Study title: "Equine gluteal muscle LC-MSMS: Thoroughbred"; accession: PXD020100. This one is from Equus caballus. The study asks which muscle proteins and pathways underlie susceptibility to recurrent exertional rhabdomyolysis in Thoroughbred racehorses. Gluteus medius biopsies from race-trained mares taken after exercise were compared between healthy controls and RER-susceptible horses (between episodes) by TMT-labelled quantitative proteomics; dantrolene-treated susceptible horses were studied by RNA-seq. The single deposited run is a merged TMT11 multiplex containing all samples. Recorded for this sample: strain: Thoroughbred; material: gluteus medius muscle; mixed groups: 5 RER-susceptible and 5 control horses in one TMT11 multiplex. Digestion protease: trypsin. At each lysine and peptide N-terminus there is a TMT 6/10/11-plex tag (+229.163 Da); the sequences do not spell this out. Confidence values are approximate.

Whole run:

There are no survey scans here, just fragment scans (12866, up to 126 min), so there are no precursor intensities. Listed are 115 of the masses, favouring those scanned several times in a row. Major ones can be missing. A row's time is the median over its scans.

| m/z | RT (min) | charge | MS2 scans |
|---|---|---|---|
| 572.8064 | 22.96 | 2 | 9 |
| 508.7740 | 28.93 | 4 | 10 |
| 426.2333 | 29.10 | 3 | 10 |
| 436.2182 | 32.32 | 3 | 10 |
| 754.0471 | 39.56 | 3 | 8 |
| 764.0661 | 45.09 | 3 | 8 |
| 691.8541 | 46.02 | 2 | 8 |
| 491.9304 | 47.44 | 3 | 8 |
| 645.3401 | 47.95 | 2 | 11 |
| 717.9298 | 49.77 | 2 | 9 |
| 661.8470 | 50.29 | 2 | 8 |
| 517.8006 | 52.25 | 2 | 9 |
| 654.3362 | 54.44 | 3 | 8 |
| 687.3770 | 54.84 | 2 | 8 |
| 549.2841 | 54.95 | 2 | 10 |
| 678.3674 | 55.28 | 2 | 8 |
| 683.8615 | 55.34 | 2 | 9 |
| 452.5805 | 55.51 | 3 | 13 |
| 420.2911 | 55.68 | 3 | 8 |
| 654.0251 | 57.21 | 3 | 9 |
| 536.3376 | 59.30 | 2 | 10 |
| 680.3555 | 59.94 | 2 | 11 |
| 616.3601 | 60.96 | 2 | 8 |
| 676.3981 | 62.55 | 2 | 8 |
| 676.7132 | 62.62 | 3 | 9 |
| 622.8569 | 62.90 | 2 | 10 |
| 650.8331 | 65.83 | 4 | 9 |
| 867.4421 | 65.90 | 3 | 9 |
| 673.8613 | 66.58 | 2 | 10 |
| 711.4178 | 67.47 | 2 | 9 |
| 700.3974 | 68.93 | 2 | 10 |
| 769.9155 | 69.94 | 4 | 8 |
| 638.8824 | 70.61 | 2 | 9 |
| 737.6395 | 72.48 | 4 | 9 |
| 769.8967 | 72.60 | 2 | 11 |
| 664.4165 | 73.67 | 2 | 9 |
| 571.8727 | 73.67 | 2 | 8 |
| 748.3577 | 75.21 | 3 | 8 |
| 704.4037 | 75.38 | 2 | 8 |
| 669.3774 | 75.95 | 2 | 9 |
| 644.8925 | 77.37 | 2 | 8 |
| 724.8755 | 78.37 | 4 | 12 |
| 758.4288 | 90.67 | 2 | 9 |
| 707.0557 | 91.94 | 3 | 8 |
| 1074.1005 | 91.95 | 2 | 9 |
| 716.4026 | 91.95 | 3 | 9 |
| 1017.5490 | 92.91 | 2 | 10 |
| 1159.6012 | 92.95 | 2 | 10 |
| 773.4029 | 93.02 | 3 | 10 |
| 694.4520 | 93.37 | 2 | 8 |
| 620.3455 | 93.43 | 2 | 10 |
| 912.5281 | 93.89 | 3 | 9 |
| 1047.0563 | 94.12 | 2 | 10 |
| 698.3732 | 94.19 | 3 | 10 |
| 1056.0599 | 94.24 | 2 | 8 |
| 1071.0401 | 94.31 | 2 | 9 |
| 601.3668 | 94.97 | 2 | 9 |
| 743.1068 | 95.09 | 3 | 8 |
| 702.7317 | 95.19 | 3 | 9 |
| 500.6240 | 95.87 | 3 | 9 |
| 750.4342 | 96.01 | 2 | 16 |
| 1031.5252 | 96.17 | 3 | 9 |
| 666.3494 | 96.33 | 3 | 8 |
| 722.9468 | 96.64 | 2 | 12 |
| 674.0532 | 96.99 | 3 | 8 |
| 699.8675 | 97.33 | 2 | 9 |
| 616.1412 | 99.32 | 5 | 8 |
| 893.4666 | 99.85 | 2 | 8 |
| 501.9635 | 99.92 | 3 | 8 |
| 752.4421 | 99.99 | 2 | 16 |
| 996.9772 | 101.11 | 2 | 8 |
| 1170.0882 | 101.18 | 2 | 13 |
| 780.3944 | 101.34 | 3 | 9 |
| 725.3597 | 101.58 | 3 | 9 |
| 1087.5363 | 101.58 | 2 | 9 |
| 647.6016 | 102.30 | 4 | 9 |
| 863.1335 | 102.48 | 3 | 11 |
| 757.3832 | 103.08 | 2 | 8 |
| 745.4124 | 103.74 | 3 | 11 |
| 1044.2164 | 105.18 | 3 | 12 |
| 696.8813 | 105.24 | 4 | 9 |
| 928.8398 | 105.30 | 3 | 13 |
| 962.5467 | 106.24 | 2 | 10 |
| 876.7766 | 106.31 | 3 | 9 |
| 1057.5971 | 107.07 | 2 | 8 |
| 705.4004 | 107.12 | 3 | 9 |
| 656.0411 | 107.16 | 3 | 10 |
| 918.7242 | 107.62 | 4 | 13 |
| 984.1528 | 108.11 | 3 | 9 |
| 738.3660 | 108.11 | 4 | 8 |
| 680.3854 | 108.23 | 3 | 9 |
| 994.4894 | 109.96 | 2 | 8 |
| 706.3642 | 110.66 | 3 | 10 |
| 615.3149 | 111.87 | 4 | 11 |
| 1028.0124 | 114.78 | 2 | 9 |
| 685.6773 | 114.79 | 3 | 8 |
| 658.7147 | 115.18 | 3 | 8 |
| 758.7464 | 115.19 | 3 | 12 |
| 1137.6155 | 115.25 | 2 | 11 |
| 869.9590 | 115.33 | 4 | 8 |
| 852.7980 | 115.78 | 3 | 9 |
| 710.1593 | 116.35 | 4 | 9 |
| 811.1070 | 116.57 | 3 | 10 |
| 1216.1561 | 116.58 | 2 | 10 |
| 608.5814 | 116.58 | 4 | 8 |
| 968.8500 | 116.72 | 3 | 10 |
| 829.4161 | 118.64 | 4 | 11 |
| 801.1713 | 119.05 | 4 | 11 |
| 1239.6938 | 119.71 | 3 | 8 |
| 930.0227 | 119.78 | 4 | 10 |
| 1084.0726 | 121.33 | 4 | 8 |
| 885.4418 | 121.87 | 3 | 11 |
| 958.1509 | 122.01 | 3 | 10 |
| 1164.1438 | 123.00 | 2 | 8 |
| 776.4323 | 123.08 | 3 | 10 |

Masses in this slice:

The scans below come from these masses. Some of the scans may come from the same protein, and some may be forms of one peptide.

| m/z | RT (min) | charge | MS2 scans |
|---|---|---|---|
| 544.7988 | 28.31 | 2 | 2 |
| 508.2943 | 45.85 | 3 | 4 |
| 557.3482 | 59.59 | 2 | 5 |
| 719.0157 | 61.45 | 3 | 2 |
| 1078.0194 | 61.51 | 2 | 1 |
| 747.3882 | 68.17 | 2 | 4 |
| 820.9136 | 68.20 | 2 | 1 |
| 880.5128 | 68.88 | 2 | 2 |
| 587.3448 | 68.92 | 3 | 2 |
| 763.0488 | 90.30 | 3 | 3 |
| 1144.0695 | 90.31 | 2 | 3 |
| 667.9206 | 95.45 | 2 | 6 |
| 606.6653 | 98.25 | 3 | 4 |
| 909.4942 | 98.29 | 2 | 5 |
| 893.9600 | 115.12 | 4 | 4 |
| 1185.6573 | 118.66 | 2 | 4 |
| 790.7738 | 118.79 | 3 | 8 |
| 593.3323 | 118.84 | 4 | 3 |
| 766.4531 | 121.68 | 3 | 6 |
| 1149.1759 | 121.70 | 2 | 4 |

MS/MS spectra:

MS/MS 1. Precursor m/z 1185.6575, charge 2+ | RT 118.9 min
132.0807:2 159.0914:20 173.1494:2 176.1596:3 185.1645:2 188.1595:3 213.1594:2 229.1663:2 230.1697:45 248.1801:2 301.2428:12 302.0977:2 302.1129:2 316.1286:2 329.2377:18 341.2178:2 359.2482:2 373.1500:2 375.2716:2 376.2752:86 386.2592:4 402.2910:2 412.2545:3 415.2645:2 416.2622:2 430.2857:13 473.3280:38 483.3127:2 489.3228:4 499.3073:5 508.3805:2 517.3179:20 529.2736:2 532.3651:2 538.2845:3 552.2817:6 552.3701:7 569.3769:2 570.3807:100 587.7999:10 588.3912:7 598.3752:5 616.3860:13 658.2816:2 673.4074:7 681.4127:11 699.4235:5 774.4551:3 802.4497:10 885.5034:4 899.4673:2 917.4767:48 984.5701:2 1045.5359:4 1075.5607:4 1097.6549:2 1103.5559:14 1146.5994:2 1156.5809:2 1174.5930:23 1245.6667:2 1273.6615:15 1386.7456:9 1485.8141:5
Proposed peptide: VTSVGEDWAVLVWEPPK
Est. probability: 99%
Peak identities: 159.0914: imm(W), 185.1645: internal-VL-CO, 213.1594: internal-VL, 230.1697: cleaved tag, 301.2428: a1, 302.0977: internal-GED, 302.1129: internal-DW, 316.1286: internal-WE, 329.2377: b1, 359.2482: y1-NH3, 373.1500: internal-DWA, 376.2752: y1, 402.2910: a2, 430.2857: b2, 473.3280: y2, 489.3228: a3, 499.3073: b3-H2O, 517.3179: b3, 552.3701: y3-H2O, 570.3807: y3, 588.3912: a4, 598.3752: b4-H2O, 616.3860: b4, 673.4074: b5, 681.4127: y4-H2O, 699.4235: y4, 774.4551: a6, 802.4497: b6, 885.5034: y5, 899.4673: b7-H2O, 917.4767: b7, 984.5701: y6, 1075.5607: a8, 1097.6549: y7, 1103.5559: b8, 1146.5994: a9, 1156.5809: b9-H2O, 1174.5930: b9, 1245.6667: a10, 1273.6615: b10, 1386.7456: b11, 1485.8141: b12

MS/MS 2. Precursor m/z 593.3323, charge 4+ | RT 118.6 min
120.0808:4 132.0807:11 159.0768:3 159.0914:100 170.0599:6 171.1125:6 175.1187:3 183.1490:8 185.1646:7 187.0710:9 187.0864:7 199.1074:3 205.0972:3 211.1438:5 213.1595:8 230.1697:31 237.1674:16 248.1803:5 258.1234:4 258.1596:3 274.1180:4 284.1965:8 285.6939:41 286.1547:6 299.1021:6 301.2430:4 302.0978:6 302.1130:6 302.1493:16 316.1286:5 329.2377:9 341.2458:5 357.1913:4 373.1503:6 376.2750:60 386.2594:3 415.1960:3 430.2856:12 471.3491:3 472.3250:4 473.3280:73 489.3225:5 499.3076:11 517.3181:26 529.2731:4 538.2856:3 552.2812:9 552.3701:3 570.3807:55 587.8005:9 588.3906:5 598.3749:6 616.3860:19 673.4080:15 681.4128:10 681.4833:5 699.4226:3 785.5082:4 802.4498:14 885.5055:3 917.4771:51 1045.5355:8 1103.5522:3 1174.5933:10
Same neutral mass as scan 1, in a different charge state and at about the same time. Recurring here: that scan's b7, b8, b9, y1, y2, y3, y4 and y5.
Proposed peptide: VTSVGEDWAVLVWEPPK
Est. probability: 99%
Peak identities: 159.0768: internal-GE-CO, 159.0914: imm(W), 171.1125: internal-AV, 185.1646: internal-VL-CO, 187.0710: internal-GE, 213.1595: internal-VL, 230.1697: cleaved tag, 237.1674: y2 2+, 258.1234: internal-WA, 258.1596: internal-VW-CO, 274.1180: internal-DW-CO, 284.1965: internal-AVL, 285.6939: y3 2+, 286.1547: internal-VW, 301.2430: a1, 302.0978: internal-GED, 302.1130: internal-DW, 316.1286: internal-WE, 329.2377: b1, 357.1913: internal-WAV, 373.1503: internal-DWA, 376.2750: y1, 415.1960: internal-VWE, 430.2856: b2, 473.3280: y2, 489.3225: a3, 499.3076: b3-H2O, 517.3181: b3, 552.3701: y3-H2O, 570.3807: y3, 588.3906: a4, 598.3749: b4-H2O, 616.3860: b4, 673.4080: b5, 681.4128: y4-H2O, 699.4226: y4, 802.4498: b6, 885.5055: y5, 917.4771: b7, 1103.5522: b8, 1174.5933: b9

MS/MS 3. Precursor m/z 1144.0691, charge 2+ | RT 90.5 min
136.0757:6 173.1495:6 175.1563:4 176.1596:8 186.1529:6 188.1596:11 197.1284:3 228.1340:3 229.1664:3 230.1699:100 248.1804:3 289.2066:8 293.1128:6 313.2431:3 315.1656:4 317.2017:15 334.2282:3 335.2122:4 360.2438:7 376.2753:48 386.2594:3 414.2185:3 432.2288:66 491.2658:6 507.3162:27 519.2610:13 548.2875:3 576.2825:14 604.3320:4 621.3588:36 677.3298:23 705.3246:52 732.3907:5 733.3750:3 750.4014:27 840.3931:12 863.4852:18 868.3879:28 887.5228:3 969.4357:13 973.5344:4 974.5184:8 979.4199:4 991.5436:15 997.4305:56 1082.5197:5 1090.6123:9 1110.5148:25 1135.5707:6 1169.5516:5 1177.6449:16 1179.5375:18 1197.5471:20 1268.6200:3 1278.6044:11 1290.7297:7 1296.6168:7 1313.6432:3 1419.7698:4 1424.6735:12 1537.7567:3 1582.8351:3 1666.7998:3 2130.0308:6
Proposed peptide: SDSGEYELSVQIENMK
Est. probability: 99%
Peak identities: 136.0757: imm(Y), 228.1340: internal-VQ, 230.1699: cleaved tag, 289.2066: a1, 293.1128: internal-EY, 315.1656: internal-SVQ, 317.2017: b1, 376.2753: y1, 414.2185: b2-H2O, 432.2288: b2, 491.2658: a3, 507.3162: y2, 519.2610: b3, 548.2875: a4, 576.2825: b4, 604.3320: y3-NH3, 621.3588: y3, 677.3298: a5, 705.3246: b5, 732.3907: y4-H2O, 733.3750: y4-NH3, 750.4014: y4, 840.3931: a6, 863.4852: y5, 868.3879: b6, 969.4357: a7, 973.5344: y6-H2O, 974.5184: y6-NH3, 979.4199: b7-H2O, 991.5436: y6, 997.4305: b7, 1082.5197: a8, 1090.6123: y7, 1110.5148: b8, 1135.5707: p-NH3 2+, 1169.5516: a9, 1177.6449: y8, 1179.5375: b9-H2O, 1197.5471: b9, 1268.6200: a10, 1278.6044: b10-H2O, 1290.7297: y9, 1296.6168: b10, 1419.7698: y10, 1424.6735: b11, 1537.7567: b12, 1582.8351: y11, 1666.7998: b13

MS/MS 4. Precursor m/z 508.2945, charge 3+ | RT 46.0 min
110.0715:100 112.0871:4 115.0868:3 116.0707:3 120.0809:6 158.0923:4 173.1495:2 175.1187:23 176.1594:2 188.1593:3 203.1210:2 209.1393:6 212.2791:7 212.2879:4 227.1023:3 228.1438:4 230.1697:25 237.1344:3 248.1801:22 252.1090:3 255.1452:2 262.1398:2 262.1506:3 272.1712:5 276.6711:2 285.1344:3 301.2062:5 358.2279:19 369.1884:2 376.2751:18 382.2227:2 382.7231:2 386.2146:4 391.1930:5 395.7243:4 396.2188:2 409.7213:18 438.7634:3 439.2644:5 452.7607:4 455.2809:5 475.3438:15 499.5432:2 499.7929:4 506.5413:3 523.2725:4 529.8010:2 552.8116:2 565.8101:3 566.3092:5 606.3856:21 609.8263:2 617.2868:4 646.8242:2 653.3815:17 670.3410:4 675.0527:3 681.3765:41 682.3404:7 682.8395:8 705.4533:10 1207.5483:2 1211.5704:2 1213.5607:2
Proposed peptide: AGPPEHVMVK
Est. probability: 99%
Peak identities: 110.0715: imm(H), 209.1393: internal-HV-CO, 227.1023: internal-PE, 230.1697: cleaved tag, 237.1344: internal-HV, 301.2062: b1, 358.2279: b2, 376.2751: y1, 409.7213: b6 2+, 455.2809: b3, 475.3438: y2, 606.3856: y3, 653.3815: a5, 681.3765: b5, 705.4533: y4

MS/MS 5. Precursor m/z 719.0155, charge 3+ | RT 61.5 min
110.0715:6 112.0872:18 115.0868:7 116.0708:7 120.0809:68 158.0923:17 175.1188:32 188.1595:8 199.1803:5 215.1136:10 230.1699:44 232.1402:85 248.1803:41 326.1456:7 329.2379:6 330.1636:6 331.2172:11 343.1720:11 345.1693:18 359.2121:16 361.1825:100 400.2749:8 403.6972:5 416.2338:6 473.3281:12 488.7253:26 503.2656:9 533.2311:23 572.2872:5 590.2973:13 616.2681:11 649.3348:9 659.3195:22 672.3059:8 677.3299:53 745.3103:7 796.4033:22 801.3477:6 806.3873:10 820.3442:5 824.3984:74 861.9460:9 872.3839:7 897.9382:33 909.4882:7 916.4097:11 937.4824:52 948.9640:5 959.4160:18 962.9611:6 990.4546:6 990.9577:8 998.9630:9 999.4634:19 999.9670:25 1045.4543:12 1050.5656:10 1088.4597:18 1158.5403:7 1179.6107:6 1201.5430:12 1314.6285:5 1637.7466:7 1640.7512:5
Proposed peptide: EGSSSFLIESAERGDEGR
Est. probability: 99%
Peak identities: 112.0872: imm(R-NH3), 120.0809: imm(F), 158.0923: y1-NH3, 175.1188: y1, 215.1136: y2-NH3, 230.1699: cleaved tag, 232.1402: y2, 330.1636: internal-IES, 331.2172: a1, 343.1720: y3-H2O, 345.1693: y6 2+, 359.2121: b1, 361.1825: y3, 416.2338: b2, 488.7253: y9 2+, 503.2656: b3, 533.2311: y5, 572.2872: b4-H2O, 590.2973: b4, 649.3348: a5, 659.3195: b5-H2O, 672.3059: y6-NH3, 677.3299: b5, 796.4033: a6, 801.3477: y7-NH3, 806.3873: b6-H2O, 824.3984: b6, 872.3839: y8-NH3, 897.9382: b15 2+, 909.4882: a7, 937.4824: b7, 959.4160: y9-NH3, 1050.5656: b8, 1088.4597: y10-NH3, 1179.6107: b9, 1201.5430: y11-NH3, 1314.6285: y12-NH3

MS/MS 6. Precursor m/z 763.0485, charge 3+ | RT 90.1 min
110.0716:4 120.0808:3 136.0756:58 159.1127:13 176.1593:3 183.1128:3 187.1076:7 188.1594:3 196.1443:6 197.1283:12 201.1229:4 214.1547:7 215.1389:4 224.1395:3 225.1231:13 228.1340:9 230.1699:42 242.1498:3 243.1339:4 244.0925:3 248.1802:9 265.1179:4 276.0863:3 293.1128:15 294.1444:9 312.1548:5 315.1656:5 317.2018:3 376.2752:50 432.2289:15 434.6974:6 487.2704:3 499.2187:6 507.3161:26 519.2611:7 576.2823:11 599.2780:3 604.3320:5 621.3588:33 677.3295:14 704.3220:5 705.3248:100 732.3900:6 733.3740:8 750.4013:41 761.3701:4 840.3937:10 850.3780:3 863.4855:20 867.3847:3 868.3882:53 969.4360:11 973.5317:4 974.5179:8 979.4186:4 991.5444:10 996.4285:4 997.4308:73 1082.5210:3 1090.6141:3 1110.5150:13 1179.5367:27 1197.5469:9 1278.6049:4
Same neutral mass as scan 3, at another charge and at about the same time. The peaks in common include that scan's b9, y1, y2, y3, y4, y5, y6 and y7.
Proposed peptide: SDSGEYELSVQIENMK
Est. probability: 99%
Peak identities: 136.0756: imm(Y), 159.1127: internal-SV-CO, 183.1128: internal-LS-H2O, 187.1076: internal-SV, 201.1229: internal-LS, 214.1547: internal-QI-CO, 215.1389: internal-EL-CO, 225.1231: internal-EL-H2O, 228.1340: internal-VQ, 230.1699: cleaved tag, 242.1498: internal-QI, 243.1339: internal-EL, 244.0925: internal-EN, 265.1179: internal-EY-CO, 293.1128: internal-EY, 315.1656: internal-SVQ, 317.2018: b1, 376.2752: y1, 432.2289: b2, 487.2704: y6-H2O 2+, 507.3161: y2, 519.2611: b3, 576.2823: b4, 604.3320: y3-NH3, 621.3588: y3, 677.3295: a5, 705.3248: b5, 732.3900: y4-H2O, 733.3740: y4-NH3, 750.4013: y4, 840.3937: a6, 850.3780: b6-H2O, 863.4855: y5, 868.3882: b6, 969.4360: a7, 973.5317: y6-H2O, 974.5179: y6-NH3, 979.4186: b7-H2O, 991.5444: y6, 997.4308: b7, 1082.5210: a8, 1090.6141: y7, 1110.5150: b8, 1179.5367: b9-H2O, 1197.5469: b9, 1278.6049: b10-H2O

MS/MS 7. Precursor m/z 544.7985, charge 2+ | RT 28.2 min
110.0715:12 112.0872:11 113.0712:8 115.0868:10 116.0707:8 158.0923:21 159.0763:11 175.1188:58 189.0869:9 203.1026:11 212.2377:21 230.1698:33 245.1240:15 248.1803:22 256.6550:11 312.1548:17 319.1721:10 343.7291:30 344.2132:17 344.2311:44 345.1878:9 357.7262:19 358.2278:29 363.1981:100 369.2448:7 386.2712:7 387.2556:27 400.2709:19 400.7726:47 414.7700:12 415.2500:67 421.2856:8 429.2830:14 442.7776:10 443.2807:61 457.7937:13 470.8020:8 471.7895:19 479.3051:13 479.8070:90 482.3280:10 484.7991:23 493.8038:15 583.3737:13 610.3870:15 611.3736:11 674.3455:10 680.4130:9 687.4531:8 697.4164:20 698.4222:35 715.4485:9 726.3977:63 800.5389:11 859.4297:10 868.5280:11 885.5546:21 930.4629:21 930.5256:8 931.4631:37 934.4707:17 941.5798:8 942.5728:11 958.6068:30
Proposed peptide: GGAPVDTSR
Est. probability: 99%
Peak identities: 112.0872: imm(R-NH3), 158.0923: y1-NH3, 175.1188: y1, 230.1698: cleaved tag, 245.1240: y2-NH3, 312.1548: internal-PVD, 344.2132: b2, 345.1878: y3-H2O, 363.1981: y3, 387.2556: a3, 415.2500: b3, 583.3737: a5, 611.3736: b5, 674.3455: y6, 726.3977: b6

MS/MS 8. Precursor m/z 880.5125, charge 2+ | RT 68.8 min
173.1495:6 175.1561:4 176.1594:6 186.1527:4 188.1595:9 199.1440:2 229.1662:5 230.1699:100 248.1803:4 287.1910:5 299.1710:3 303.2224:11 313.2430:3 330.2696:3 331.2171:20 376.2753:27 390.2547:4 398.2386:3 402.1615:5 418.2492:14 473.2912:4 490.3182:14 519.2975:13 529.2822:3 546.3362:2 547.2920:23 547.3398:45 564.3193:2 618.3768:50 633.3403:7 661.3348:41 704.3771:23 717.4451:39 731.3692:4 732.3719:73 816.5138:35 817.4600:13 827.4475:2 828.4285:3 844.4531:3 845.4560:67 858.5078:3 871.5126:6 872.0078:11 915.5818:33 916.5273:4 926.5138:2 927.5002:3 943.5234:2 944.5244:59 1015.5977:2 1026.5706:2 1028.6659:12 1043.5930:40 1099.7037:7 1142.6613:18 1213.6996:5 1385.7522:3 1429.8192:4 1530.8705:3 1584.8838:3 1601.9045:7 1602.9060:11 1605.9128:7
Proposed peptide: TSENAIVVVAGNK
Est. probability: 99%
Peak identities: 199.1440: internal-VV, 230.1699: cleaved tag, 299.1710: internal-NAI, 303.2224: a1, 331.2171: b1, 376.2753: y1, 390.2547: a2, 398.2386: internal-NAIV, 402.1615: internal-SENA, 418.2492: b2, 473.2912: y2-NH3, 490.3182: y2, 519.2975: a3, 529.2822: b3-H2O, 547.2920: b3, 547.3398: y3, 618.3768: y4, 633.3403: a4, 661.3348: b4, 704.3771: a5, 717.4451: y5, 732.3719: b5, 816.5138: y6, 817.4600: a6, 827.4475: b6-H2O, 828.4285: b6-NH3, 845.4560: b6, 871.5126: p-H2O 2+, 872.0078: p-NH3 2+, 915.5818: y7, 916.5273: a7, 926.5138: b7-H2O, 927.5002: b7-NH3, 944.5244: b7, 1015.5977: a8, 1026.5706: b8-NH3, 1028.6659: y8, 1043.5930: b8, 1099.7037: y9, 1142.6613: b9, 1213.6996: b10, 1429.8192: y12

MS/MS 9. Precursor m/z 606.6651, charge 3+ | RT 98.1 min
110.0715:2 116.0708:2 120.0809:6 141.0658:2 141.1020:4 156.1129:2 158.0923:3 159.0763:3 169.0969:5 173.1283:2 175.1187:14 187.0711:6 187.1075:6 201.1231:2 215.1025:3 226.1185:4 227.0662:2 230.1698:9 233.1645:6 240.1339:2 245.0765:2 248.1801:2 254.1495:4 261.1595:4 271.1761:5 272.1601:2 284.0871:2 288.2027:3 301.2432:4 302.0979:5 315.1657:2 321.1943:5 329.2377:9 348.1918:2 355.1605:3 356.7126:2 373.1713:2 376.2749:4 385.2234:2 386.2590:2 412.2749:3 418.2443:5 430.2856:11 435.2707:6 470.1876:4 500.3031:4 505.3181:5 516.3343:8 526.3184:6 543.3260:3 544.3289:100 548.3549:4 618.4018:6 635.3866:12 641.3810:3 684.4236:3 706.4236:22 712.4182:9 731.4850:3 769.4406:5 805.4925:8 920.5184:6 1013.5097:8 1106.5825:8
Proposed peptide: VTNPAGEDVASIFLR
Est. probability: 99%
Peak identities: 120.0809: imm(F), 141.0658: internal-AS-H2O, 141.1020: internal-PA-CO, 158.0923: y1-NH3, 159.0763: internal-AS, 169.0969: internal-PA, 173.1283: internal-SI-CO, 175.1187: y1, 187.0711: internal-GE, 187.1075: internal-DV-CO, 201.1231: internal-SI, 215.1025: internal-DV, 226.1185: internal-PAG, 227.0662: internal-ED-H2O, 230.1698: cleaved tag, 233.1645: internal-IF-CO, 245.0765: internal-ED, 254.1495: internal-ASI-H2O, 261.1595: internal-IF, 271.1761: y2-NH3, 272.1601: internal-ASI, 284.0871: internal-GED-H2O, 288.2027: y2, 301.2432: a1, 302.0979: internal-GED, 329.2377: b1, 348.1918: internal-SIF, 355.1605: internal-PAGE, 373.1713: internal-DVAS, 412.2749: b2-H2O, 418.2443: y3-NH3, 430.2856: b2, 435.2707: y3, 470.1876: internal-PAGED, 516.3343: a3, 526.3184: b3-H2O, 544.3289: b3, 548.3549: y4, 635.3866: y5, 641.3810: b4, 684.4236: a5, 706.4236: y6, 712.4182: b5, 769.4406: b6, 805.4925: y7, 920.5184: y8, 1013.5097: b8, 1106.5825: y10

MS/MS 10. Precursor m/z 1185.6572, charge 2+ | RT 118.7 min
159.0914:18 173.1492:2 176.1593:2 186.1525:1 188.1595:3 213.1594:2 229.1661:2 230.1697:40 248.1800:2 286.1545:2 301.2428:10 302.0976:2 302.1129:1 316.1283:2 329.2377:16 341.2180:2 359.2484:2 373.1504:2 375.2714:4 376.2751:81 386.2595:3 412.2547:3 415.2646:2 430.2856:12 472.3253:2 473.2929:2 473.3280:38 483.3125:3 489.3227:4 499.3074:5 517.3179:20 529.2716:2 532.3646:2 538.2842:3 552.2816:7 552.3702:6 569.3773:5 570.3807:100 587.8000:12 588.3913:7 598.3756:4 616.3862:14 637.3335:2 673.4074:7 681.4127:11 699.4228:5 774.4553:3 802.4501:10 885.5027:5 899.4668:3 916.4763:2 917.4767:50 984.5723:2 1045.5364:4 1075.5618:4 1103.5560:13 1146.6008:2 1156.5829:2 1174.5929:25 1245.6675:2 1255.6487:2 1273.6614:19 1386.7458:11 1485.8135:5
Same neutral mass as scan 2, at another charge and at about the same time. The peaks in common include scan 2's b7, b8, b9, y1, y2, y3, y4 and y5.
Proposed peptide: VTSVGEDWAVLVWEPPK
Est. probability: 99%
Peak identities: 159.0914: imm(W), 213.1594: internal-VL, 230.1697: cleaved tag, 286.1545: internal-VW, 301.2428: a1, 302.0976: internal-GED, 302.1129: internal-DW, 316.1283: internal-WE, 329.2377: b1, 359.2484: y1-NH3, 373.1504: internal-DWA, 376.2751: y1, 430.2856: b2, 473.3280: y2, 489.3227: a3, 499.3074: b3-H2O, 517.3179: b3, 552.3702: y3-H2O, 570.3807: y3, 588.3913: a4, 598.3756: b4-H2O, 616.3862: b4, 673.4074: b5, 681.4127: y4-H2O, 699.4228: y4, 774.4553: a6, 802.4501: b6, 885.5027: y5, 899.4668: b7-H2O, 917.4767: b7, 984.5723: y6, 1075.5618: a8, 1103.5560: b8, 1146.6008: a9, 1156.5829: b9-H2O, 1174.5929: b9, 1245.6675: a10, 1255.6487: b10-H2O, 1273.6614: b10, 1386.7458: b11, 1485.8135: b12

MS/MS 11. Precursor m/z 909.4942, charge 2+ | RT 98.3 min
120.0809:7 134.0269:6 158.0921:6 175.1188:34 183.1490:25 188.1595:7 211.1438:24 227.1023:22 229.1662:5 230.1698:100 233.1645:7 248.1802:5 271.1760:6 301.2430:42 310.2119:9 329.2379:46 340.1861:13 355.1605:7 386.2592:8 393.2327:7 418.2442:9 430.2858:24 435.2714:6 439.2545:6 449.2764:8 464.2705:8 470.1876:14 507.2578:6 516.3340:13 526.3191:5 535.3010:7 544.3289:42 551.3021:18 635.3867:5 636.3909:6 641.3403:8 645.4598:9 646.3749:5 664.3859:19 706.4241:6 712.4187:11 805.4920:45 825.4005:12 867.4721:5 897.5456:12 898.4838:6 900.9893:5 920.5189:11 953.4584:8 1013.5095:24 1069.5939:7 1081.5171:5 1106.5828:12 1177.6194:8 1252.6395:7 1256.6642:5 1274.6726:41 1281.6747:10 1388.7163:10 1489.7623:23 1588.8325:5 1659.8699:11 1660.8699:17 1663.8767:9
Same neutral mass as scan 9, at another charge and at about the same time. Shared peaks include that scan's b8, y1, y3, y5, y6, y7, y8 and y10.
Proposed peptide: VTNPAGEDVASIFLR
Est. probability: 99%
Peak identities: 120.0809: imm(F), 158.0921: y1-NH3, 175.1188: y1, 230.1698: cleaved tag, 271.1760: y2-NH3, 301.2430: a1, 329.2379: b1, 355.1605: internal-PAGE, 418.2442: y3-NH3, 430.2858: b2, 435.2714: y3, 470.1876: internal-PAGED, 516.3340: a3, 526.3191: b3-H2O, 544.3289: b3, 635.3867: y5, 706.4241: y6, 712.4187: b5, 805.4920: y7, 898.4838: b7, 900.9893: p-NH3 2+, 920.5189: y8, 1013.5095: b8, 1106.5828: y10, 1177.6194: y11, 1252.6395: b11-H2O, 1256.6642: y12-H2O, 1274.6726: y12, 1388.7163: y13, 1489.7623: y14

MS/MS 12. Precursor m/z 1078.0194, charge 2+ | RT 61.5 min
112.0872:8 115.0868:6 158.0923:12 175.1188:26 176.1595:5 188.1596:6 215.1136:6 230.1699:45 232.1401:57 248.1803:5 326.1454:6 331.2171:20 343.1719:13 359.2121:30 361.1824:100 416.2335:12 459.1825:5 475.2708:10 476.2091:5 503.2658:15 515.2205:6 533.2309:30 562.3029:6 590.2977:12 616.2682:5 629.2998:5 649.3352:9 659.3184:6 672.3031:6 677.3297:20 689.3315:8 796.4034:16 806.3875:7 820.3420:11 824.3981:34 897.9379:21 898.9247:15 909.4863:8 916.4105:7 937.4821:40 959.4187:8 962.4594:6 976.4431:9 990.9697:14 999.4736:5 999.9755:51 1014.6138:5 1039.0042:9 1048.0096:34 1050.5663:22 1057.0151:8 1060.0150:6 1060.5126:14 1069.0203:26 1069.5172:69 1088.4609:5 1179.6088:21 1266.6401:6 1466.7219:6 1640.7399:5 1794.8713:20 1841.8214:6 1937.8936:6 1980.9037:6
Same neutral mass as scan 5, in a different charge state and at about the same time. Shared peaks include scan 5's b7, b8, b9, b15 2+, y1, y2, y3 and y5.
Proposed peptide: EGSSSFLIESAERGDEGR
Est. probability: 99%
Peak identities: 112.0872: imm(R-NH3), 158.0923: y1-NH3, 175.1188: y1, 215.1136: y2-NH3, 230.1699: cleaved tag, 232.1401: y2, 331.2171: a1, 343.1719: y3-H2O, 359.2121: b1, 361.1824: y3, 416.2335: b2, 459.1825: y4-NH3, 475.2708: a3, 476.2091: y4, 503.2658: b3, 515.2205: y5-H2O, 533.2309: y5, 562.3029: a4, 590.2977: b4, 649.3352: a5, 659.3184: b5-H2O, 672.3031: y6-NH3, 677.3297: b5, 689.3315: y6, 796.4034: a6, 806.3875: b6-H2O, 824.3981: b6, 897.9379: b15 2+, 898.9247: y17 2+, 909.4863: a7, 937.4821: b7, 959.4187: y9-NH3, 962.4594: b16 2+, 976.4431: y9, 990.9697: b17 2+, 1050.5663: b8, 1069.0203: p-H2O 2+, 1069.5172: p-NH3 2+, 1088.4609: y10-NH3, 1179.6088: b9, 1266.6401: b10, 1466.7219: b12, 1794.8713: b15

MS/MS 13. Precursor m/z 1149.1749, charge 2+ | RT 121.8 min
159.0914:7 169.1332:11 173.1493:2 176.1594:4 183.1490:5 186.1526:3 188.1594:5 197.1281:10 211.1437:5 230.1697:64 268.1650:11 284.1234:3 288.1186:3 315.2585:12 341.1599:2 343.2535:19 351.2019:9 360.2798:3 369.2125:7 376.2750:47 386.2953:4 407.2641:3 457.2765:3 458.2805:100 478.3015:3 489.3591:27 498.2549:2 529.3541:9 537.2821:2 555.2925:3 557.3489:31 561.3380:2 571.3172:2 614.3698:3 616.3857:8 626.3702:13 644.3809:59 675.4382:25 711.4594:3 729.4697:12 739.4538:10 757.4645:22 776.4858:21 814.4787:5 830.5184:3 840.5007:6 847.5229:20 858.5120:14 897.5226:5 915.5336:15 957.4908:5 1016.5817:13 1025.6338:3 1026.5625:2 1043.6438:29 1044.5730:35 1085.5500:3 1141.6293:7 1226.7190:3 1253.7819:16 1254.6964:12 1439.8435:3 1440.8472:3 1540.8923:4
Proposed peptide: LDVSITGEPLPVATWLK
Est. probability: 99%
Peak identities: 159.0914: imm(W), 169.1332: internal-PV-CO, 183.1490: internal-PL-CO, 197.1281: internal-PV, 211.1437: internal-PL, 230.1697: cleaved tag, 268.1650: internal-PVA, 284.1234: internal-GEP, 288.1186: internal-TGE, 315.2585: a1, 343.2535: b1, 369.2125: internal-PVAT, 376.2750: y1, 407.2641: internal-PLPV, 458.2805: b2, 478.3015: internal-PLPVA, 489.3591: y2, 529.3541: a3, 555.2925: internal-PVATW, 557.3489: b3, 616.3857: a4, 626.3702: b4-H2O, 644.3809: b4, 675.4382: y3, 729.4697: a5, 739.4538: b5-H2O, 757.4645: b5, 776.4858: y4, 830.5184: a6, 840.5007: b6-H2O, 847.5229: y5, 858.5120: b6, 897.5226: b7-H2O, 915.5336: b7, 1016.5817: a8, 1025.6338: y7-H2O, 1026.5625: b8-H2O, 1043.6438: y7, 1044.5730: b8, 1141.6293: b9, 1253.7819: y9, 1439.8435: y11, 1440.8472: y11 isotope, 1540.8923: y12

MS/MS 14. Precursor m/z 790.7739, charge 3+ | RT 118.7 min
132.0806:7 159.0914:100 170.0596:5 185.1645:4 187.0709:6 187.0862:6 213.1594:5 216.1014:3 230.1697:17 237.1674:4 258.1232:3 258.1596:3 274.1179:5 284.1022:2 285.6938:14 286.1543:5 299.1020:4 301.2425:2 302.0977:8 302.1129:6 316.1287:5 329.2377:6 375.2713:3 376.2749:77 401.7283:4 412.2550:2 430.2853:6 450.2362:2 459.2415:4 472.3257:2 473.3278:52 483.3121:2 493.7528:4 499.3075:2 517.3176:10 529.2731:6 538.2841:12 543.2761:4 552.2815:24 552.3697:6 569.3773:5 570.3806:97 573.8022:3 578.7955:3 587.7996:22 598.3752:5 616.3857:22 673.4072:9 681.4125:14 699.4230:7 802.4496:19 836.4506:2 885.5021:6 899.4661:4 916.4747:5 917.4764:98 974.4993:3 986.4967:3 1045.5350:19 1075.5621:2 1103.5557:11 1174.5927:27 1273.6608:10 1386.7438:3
The same neutral mass as scan 10, at another charge and at about the same time. Shared peaks include that scan's b9, b10, b11, y1, y2, y3, y4 and y5.
Proposed peptide: VTSVGEDWAVLVWEPPK
Est. probability: 99%
Peak identities: 159.0914: imm(W), 185.1645: internal-VL-CO, 187.0709: internal-GE, 213.1594: internal-VL, 230.1697: cleaved tag, 237.1674: y2 2+, 258.1232: internal-WA, 258.1596: internal-VW-CO, 274.1179: internal-DW-CO, 285.6938: y3 2+, 286.1543: internal-VW, 301.2425: a1, 302.0977: internal-GED, 302.1129: internal-DW, 316.1287: internal-WE, 329.2377: b1, 376.2749: y1, 430.2853: b2, 473.3278: y2, 499.3075: b3-H2O, 517.3176: b3, 552.3697: y3-H2O, 570.3806: y3, 598.3752: b4-H2O, 616.3857: b4, 673.4072: b5, 681.4125: y4-H2O, 699.4230: y4, 802.4496: b6, 885.5021: y5, 899.4661: b7-H2O, 917.4764: b7, 1075.5621: a8, 1103.5557: b8, 1174.5927: b9, 1273.6608: b10, 1386.7438: b11

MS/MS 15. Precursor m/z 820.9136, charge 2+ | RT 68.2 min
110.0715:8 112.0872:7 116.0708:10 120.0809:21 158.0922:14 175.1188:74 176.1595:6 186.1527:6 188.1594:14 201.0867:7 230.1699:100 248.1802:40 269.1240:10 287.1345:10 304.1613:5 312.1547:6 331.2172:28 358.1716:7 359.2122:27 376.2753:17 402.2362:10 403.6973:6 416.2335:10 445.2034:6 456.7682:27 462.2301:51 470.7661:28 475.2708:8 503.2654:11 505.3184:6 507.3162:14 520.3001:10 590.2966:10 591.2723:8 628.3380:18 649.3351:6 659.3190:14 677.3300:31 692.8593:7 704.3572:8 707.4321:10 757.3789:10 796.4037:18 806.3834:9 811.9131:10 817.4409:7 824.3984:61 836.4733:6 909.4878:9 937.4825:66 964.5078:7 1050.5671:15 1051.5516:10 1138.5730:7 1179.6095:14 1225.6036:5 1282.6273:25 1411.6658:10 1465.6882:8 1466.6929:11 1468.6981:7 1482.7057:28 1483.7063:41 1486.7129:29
Against scan 12, the neutral mass is about 514.21 Da lighter. The peaks in common include that scan's b3, b4, b5, b6, b7, b8, b9 and y1. Moved by the same mass: that scan's y9 to 462.2301 (y4 here).
Proposed peptide: EGSSSFLIESAER
Est. probability: 99%
Peak identities: 112.0872: imm(R-NH3), 120.0809: imm(F), 158.0922: y1-NH3, 175.1188: y1, 201.0867: internal-AE, 230.1699: cleaved tag, 287.1345: y2-NH3, 304.1613: y2, 331.2172: a1, 358.1716: y3-NH3, 359.2122: b1, 416.2335: b2, 445.2034: y4-NH3, 462.2301: y4, 475.2708: a3, 503.2654: b3, 590.2966: b4, 591.2723: y5, 649.3351: a5, 659.3190: b5-H2O, 677.3300: b5, 704.3572: y6, 796.4037: a6, 806.3834: b6-H2O, 811.9131: p-H2O 2+, 817.4409: y7, 824.3984: b6, 909.4878: a7, 937.4825: b7, 964.5078: y8, 1050.5671: b8, 1138.5730: y10, 1179.6095: b9, 1225.6036: y11, 1282.6273: y12

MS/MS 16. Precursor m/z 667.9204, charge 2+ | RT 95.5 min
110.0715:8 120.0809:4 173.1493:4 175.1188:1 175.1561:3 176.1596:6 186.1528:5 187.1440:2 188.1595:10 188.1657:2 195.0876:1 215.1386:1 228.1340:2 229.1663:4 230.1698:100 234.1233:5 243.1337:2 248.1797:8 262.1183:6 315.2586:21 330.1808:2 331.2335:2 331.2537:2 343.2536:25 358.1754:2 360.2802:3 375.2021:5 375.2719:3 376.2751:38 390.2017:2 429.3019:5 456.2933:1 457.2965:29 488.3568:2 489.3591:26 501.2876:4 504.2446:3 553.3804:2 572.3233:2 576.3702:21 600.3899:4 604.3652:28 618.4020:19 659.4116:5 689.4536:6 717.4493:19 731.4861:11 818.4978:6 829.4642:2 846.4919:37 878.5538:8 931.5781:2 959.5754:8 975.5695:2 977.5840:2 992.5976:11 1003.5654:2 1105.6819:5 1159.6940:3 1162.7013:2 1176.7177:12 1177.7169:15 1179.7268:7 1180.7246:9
Proposed peptide: LNFLEIK
Est. probability: 99%
Peak identities: 120.0809: imm(F), 215.1386: internal-LE-CO, 230.1698: cleaved tag, 234.1233: internal-NF-CO, 243.1337: internal-LE, 262.1183: internal-NF, 315.2586: a1, 343.2536: b1, 375.2021: internal-NFL, 376.2751: y1, 390.2017: internal-FLE, 429.3019: a2, 457.2965: b2, 489.3591: y2, 504.2446: internal-NFLE, 576.3702: a3, 600.3899: y3-H2O, 604.3652: b3, 618.4020: y3, 659.4116: p-NH3 2+, 689.4536: a4, 717.4493: b4, 731.4861: y4, 818.4978: a5, 829.4642: b5-NH3, 846.4919: b5, 878.5538: y5, 931.5781: a6, 959.5754: b6, 975.5695: y6-NH3, 992.5976: y6

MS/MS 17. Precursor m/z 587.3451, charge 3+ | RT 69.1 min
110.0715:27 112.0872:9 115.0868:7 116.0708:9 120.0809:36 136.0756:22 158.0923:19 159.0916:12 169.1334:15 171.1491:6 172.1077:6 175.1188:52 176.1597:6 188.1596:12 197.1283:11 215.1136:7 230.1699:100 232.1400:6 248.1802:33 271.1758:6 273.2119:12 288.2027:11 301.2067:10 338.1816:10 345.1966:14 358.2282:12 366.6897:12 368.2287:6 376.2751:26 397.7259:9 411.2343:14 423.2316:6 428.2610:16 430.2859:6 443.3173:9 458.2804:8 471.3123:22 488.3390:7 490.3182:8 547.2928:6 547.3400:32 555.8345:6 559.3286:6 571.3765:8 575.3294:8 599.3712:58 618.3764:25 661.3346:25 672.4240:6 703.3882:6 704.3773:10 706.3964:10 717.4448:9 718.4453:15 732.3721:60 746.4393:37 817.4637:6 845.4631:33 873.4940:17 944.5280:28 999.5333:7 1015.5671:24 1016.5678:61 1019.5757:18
Same neutral mass as scan 8, in a different charge state and at about the same time. Shared peaks include that scan's b5, b6, b7, y1, y2, y3, y4 and y5.
Proposed peptide: TSENAIVVVAGNK
Est. probability: 99%
Peak identities: 230.1699: cleaved tag, 376.2751: y1, 490.3182: y2, 547.2928: b3, 547.3400: y3, 618.3764: y4, 661.3346: b4, 704.3773: a5, 717.4448: y5, 732.3721: b5, 817.4637: a6, 845.4631: b6, 944.5280: b7

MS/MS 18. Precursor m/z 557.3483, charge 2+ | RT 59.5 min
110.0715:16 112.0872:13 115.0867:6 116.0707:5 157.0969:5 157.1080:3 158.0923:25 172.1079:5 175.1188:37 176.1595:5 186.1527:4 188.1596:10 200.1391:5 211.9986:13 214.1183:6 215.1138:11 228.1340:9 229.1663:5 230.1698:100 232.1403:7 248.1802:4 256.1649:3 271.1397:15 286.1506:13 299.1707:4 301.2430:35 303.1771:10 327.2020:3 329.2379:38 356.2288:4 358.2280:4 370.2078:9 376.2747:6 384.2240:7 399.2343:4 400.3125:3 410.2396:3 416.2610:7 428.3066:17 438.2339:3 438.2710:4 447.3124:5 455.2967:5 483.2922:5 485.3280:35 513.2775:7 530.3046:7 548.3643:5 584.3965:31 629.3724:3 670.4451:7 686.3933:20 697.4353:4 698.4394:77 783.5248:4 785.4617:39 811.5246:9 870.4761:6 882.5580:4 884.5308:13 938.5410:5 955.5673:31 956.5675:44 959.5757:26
Proposed peptide: VVGVNIAGR
Est. probability: 99%
Peak identities: 112.0872: imm(R-NH3), 157.0969: internal-VG, 157.1080: y1-H2O, 158.0923: y1-NH3, 175.1188: y1, 200.1391: internal-NI-CO, 214.1183: internal-VN, 215.1138: y2-NH3, 228.1340: internal-NI, 230.1698: cleaved tag, 232.1403: y2, 256.1649: internal-VGV, 271.1397: internal-GVN, 286.1506: y3-NH3, 299.1707: internal-NIA, 301.2430: a1, 303.1771: y3, 327.2020: internal-VNI, 329.2379: b1, 370.2078: internal-VGVN, 384.2240: internal-GVNI, 399.2343: y4-NH3, 400.3125: a2, 416.2610: y4, 428.3066: b2, 485.3280: b3, 513.2775: y5-NH3, 530.3046: y5, 584.3965: b4, 629.3724: y6, 670.4451: a5, 686.3933: y7, 698.4394: b5, 783.5248: a6, 785.4617: y8, 811.5246: b6, 882.5580: b7

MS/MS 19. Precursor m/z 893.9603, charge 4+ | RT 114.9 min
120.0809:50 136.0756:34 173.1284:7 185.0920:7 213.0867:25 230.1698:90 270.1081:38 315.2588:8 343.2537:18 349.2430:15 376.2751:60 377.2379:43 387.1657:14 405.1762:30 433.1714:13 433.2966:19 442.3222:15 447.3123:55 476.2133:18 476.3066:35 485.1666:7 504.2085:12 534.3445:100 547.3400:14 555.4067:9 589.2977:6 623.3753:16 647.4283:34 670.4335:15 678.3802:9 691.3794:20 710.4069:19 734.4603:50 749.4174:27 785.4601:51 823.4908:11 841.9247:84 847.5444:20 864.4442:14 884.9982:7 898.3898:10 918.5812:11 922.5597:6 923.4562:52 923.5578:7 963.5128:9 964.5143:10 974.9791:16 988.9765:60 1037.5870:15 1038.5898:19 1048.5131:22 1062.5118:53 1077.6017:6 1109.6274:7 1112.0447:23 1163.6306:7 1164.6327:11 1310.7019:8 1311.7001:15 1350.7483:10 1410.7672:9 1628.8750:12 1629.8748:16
Proposed peptide: LVIDDVRPEDEGDYMFVPDGYALSLSAK
Est. probability: 99%
Peak identities: 120.0809: imm(F), 136.0756: imm(Y), 185.0920: internal-PD-CO, 213.0867: internal-PD, 230.1698: cleaved tag, 270.1081: internal-PDG, 315.2588: a1, 343.2537: b1, 376.2751: y1, 433.1714: internal-PDGY, 442.3222: b2, 447.3123: y2, 504.2085: internal-PDGYA, 534.3445: y3, 555.4067: b3, 647.4283: y4, 670.4335: b4, 691.3794: b10 2+, 734.4603: y5, 785.4601: b5, 841.9247: b13 2+, 847.5444: y6, 918.5812: y7, 923.4562: b14 2+, 988.9765: b15 2+, 1062.5118: b16 2+, 1112.0447: b17 2+, 1350.7483: y11

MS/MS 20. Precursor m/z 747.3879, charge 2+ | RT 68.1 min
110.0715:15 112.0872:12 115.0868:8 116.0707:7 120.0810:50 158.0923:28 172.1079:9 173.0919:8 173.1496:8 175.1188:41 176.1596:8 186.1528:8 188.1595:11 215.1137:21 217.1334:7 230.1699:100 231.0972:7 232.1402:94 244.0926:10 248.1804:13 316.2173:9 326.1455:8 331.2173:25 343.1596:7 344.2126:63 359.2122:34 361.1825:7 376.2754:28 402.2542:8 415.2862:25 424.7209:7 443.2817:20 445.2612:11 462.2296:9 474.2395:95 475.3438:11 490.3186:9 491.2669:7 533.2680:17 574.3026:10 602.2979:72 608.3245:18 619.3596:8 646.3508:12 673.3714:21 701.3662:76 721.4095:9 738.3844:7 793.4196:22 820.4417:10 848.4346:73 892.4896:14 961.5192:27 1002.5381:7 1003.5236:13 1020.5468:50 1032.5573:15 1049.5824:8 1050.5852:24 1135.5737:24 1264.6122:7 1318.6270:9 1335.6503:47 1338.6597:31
Proposed peptide: EDQVFLATEGR
Est. probability: 99%
Peak identities: 112.0872: imm(R-NH3), 120.0810: imm(F), 158.0923: y1-NH3, 173.0919: internal-AT, 175.1188: y1, 215.1137: y2-NH3, 230.1699: cleaved tag, 231.0972: internal-TE, 232.1402: y2, 244.0926: internal-DQ, 331.2173: a1, 343.1596: internal-DQV, 359.2122: b1, 361.1825: y3, 462.2296: y4, 474.2395: b2, 533.2680: y5, 574.3026: a3, 602.2979: b3, 646.3508: y6, 673.3714: a4, 701.3662: b4, 738.3844: p-H2O 2+, 793.4196: y7, 820.4417: a5, 848.4346: b5, 892.4896: y8, 961.5192: b6, 1002.5381: y9-H2O, 1003.5236: y9-NH3, 1020.5468: y9, 1032.5573: b7, 1135.5737: y10

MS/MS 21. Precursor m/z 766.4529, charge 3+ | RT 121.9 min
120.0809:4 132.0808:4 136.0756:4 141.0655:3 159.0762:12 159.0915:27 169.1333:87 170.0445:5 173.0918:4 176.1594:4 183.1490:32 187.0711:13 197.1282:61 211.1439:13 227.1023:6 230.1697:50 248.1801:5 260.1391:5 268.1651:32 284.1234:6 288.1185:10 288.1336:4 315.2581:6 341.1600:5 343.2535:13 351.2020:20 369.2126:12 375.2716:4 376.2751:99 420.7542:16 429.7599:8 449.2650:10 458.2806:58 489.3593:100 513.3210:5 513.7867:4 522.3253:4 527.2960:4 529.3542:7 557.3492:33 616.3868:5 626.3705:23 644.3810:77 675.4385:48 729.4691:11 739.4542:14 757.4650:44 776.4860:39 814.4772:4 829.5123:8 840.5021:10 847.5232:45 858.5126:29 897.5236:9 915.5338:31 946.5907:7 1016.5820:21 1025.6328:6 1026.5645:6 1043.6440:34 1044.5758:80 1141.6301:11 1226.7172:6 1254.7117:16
Same neutral mass as scan 13, in a different charge state and at about the same time. Recurring here: that scan's b8, b9, y1, y2, y3, y4, y5 and y7.
Proposed peptide: LDVSITGEPLPVATWLK
Est. probability: 99%
Peak identities: 141.0655: internal-TG-H2O, 159.0762: internal-TG, 159.0915: imm(W), 169.1333: internal-PV-CO, 173.0918: internal-AT, 183.1490: internal-PL-CO, 187.0711: internal-GE, 197.1282: internal-PV, 211.1439: internal-PL, 227.1023: internal-EP, 230.1697: cleaved tag, 260.1391: internal-TW-CO, 268.1651: internal-PVA, 284.1234: internal-GEP, 288.1185: internal-TGE, 288.1336: internal-TW, 315.2581: a1, 343.2535: b1, 369.2126: internal-PVAT, 376.2751: y1, 458.2806: b2, 489.3593: y2, 513.3210: y7-H2O 2+, 522.3253: y7 2+, 529.3542: a3, 557.3492: b3, 616.3868: a4, 626.3705: b4-H2O, 644.3810: b4, 675.4385: y3, 729.4691: a5, 739.4542: b5-H2O, 757.4650: b5, 776.4860: y4, 829.5123: y5-H2O, 840.5021: b6-H2O, 847.5232: y5, 858.5126: b6, 897.5236: b7-H2O, 915.5338: b7, 946.5907: y6, 1016.5820: a8, 1025.6328: y7-H2O, 1026.5645: b8-H2O, 1043.6440: y7, 1044.5758: b8, 1141.6301: b9, 1226.7172: a10, 1254.7117: b10

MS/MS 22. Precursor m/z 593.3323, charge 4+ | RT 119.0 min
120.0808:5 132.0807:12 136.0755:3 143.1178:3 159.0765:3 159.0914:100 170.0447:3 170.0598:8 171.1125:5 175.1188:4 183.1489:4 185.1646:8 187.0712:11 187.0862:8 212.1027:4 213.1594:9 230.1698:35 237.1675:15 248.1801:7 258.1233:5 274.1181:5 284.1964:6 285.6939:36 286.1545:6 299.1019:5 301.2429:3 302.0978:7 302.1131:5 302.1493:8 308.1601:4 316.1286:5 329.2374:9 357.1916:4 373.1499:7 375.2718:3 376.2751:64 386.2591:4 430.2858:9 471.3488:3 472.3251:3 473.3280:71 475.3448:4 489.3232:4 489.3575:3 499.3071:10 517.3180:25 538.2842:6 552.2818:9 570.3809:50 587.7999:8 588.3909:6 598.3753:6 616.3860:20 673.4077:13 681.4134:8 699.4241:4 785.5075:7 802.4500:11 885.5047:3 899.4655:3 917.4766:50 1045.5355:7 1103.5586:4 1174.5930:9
Same precursor as scan 2 and at about the same time. Recurring here: scan 2's b9, y1, y2, y2 2+, y3, y3 2+, y4 and y5.
Proposed peptide: VTSVGEDWAVLVWEPPK
Est. probability: 99%
Peak identities: 143.1178: internal-AV-CO, 159.0765: internal-GE-CO, 159.0914: imm(W), 171.1125: internal-AV, 185.1646: internal-VL-CO, 187.0712: internal-GE, 213.1594: internal-VL, 230.1698: cleaved tag, 237.1675: y2 2+, 258.1233: internal-WA, 274.1181: internal-DW-CO, 284.1964: internal-AVL, 285.6939: y3 2+, 286.1545: internal-VW, 301.2429: a1, 302.0978: internal-GED, 302.1131: internal-DW, 316.1286: internal-WE, 329.2374: b1, 357.1916: internal-WAV, 373.1499: internal-DWA, 376.2751: y1, 430.2858: b2, 473.3280: y2, 489.3232: a3, 499.3071: b3-H2O, 517.3180: b3, 570.3809: y3, 588.3909: a4, 598.3753: b4-H2O, 616.3860: b4, 673.4077: b5, 681.4134: y4-H2O, 699.4241: y4, 802.4500: b6, 885.5047: y5, 899.4655: b7-H2O, 917.4766: b7, 1103.5586: b8, 1174.5930: b9

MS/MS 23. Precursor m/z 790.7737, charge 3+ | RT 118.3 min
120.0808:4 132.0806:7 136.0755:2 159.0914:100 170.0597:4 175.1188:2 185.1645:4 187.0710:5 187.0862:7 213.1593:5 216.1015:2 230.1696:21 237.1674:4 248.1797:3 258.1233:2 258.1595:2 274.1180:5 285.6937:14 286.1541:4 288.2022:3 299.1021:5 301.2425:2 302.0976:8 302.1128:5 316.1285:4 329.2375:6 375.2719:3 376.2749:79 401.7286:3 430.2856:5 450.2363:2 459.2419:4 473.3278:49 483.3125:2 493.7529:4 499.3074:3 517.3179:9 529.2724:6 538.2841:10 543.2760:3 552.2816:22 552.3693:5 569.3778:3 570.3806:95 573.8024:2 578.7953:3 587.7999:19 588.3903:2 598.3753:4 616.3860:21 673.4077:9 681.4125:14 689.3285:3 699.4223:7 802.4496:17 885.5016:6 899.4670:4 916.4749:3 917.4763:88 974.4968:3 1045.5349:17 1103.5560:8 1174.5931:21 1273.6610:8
The same neutral mass as scan 10, at another charge and at about the same time. Recurring here: that scan's b8, b9, b10, y1, y2, y3, y4 and y5.
Proposed peptide: VTSVGEDWAVLVWEPPK
Est. probability: 99%
Peak identities: 159.0914: imm(W), 185.1645: internal-VL-CO, 187.0710: internal-GE, 213.1593: internal-VL, 230.1696: cleaved tag, 237.1674: y2 2+, 258.1233: internal-WA, 258.1595: internal-VW-CO, 274.1180: internal-DW-CO, 285.6937: y3 2+, 286.1541: internal-VW, 301.2425: a1, 302.0976: internal-GED, 302.1128: internal-DW, 316.1285: internal-WE, 329.2375: b1, 376.2749: y1, 430.2856: b2, 473.3278: y2, 499.3074: b3-H2O, 517.3179: b3, 552.3693: y3-H2O, 570.3806: y3, 588.3903: a4, 598.3753: b4-H2O, 616.3860: b4, 673.4077: b5, 681.4125: y4-H2O, 699.4223: y4, 802.4496: b6, 885.5016: y5, 899.4670: b7-H2O, 917.4763: b7, 1103.5560: b8, 1174.5931: b9, 1273.6610: b10

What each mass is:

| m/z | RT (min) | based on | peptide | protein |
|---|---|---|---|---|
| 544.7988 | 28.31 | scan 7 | GGAPVDTSR | MYBPC2 |
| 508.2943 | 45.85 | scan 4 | AGPPEHVMVK | MYBPC2 |
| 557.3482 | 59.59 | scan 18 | VVGVNIAGR | MYBPC2 |
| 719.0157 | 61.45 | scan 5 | EGSSSFLIESAERGDEGR | MYBPC2 |
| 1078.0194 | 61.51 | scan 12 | EGSSSFLIESAERGDEGR | MYBPC2 |
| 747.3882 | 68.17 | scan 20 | EDQVFLATEGR | MYBPC2 |
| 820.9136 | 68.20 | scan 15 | EGSSSFLIESAER | MYBPC2 |
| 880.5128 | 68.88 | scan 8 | TSENAIVVVAGNK | MYBPC2 |
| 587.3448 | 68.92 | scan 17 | TSENAIVVVAGNK | MYBPC2 |
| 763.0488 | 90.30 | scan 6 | SDSGEYELSVQIENMK | MYBPC2 |
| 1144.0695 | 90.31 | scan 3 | SDSGEYELSVQIENMK | MYBPC2 |
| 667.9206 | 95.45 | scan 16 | LNFLEIK | MYBPC2 |
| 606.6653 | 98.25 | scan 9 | VTNPAGEDVASIFLR | MYBPC2 |
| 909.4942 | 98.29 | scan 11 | VTNPAGEDVASIFLR | MYBPC2 |
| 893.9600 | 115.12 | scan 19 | LVIDDVRPEDEGDYMFVPDGYALSLSAK | MYBPC2 |
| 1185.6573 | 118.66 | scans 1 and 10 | VTSVGEDWAVLVWEPPK | MYBPC2 |
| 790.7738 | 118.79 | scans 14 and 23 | VTSVGEDWAVLVWEPPK | MYBPC2 |
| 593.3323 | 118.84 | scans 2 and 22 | VTSVGEDWAVLVWEPPK | MYBPC2 |
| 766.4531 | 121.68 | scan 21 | LDVSITGEPLPVATWLK | MYBPC2 |
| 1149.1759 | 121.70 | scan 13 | LDVSITGEPLPVATWLK | MYBPC2 |

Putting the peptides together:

- Scans 1, 2, 3, 4, 5, 6, 7, 8, 9, 10, 11, 12, 13, 14, 15, 16, 17, 18, 19, 20, 21, 22 and 23: 13 peptides of Myosin-binding protein C, fast-type (MYBPC2, A0A9L0SFH1). These scans cover residues 537-571, 591-603, 606-633, 640-657, 662-676, 689-705, 853-861, 919-927, 947-962 and 975-984 of its 1183 residues.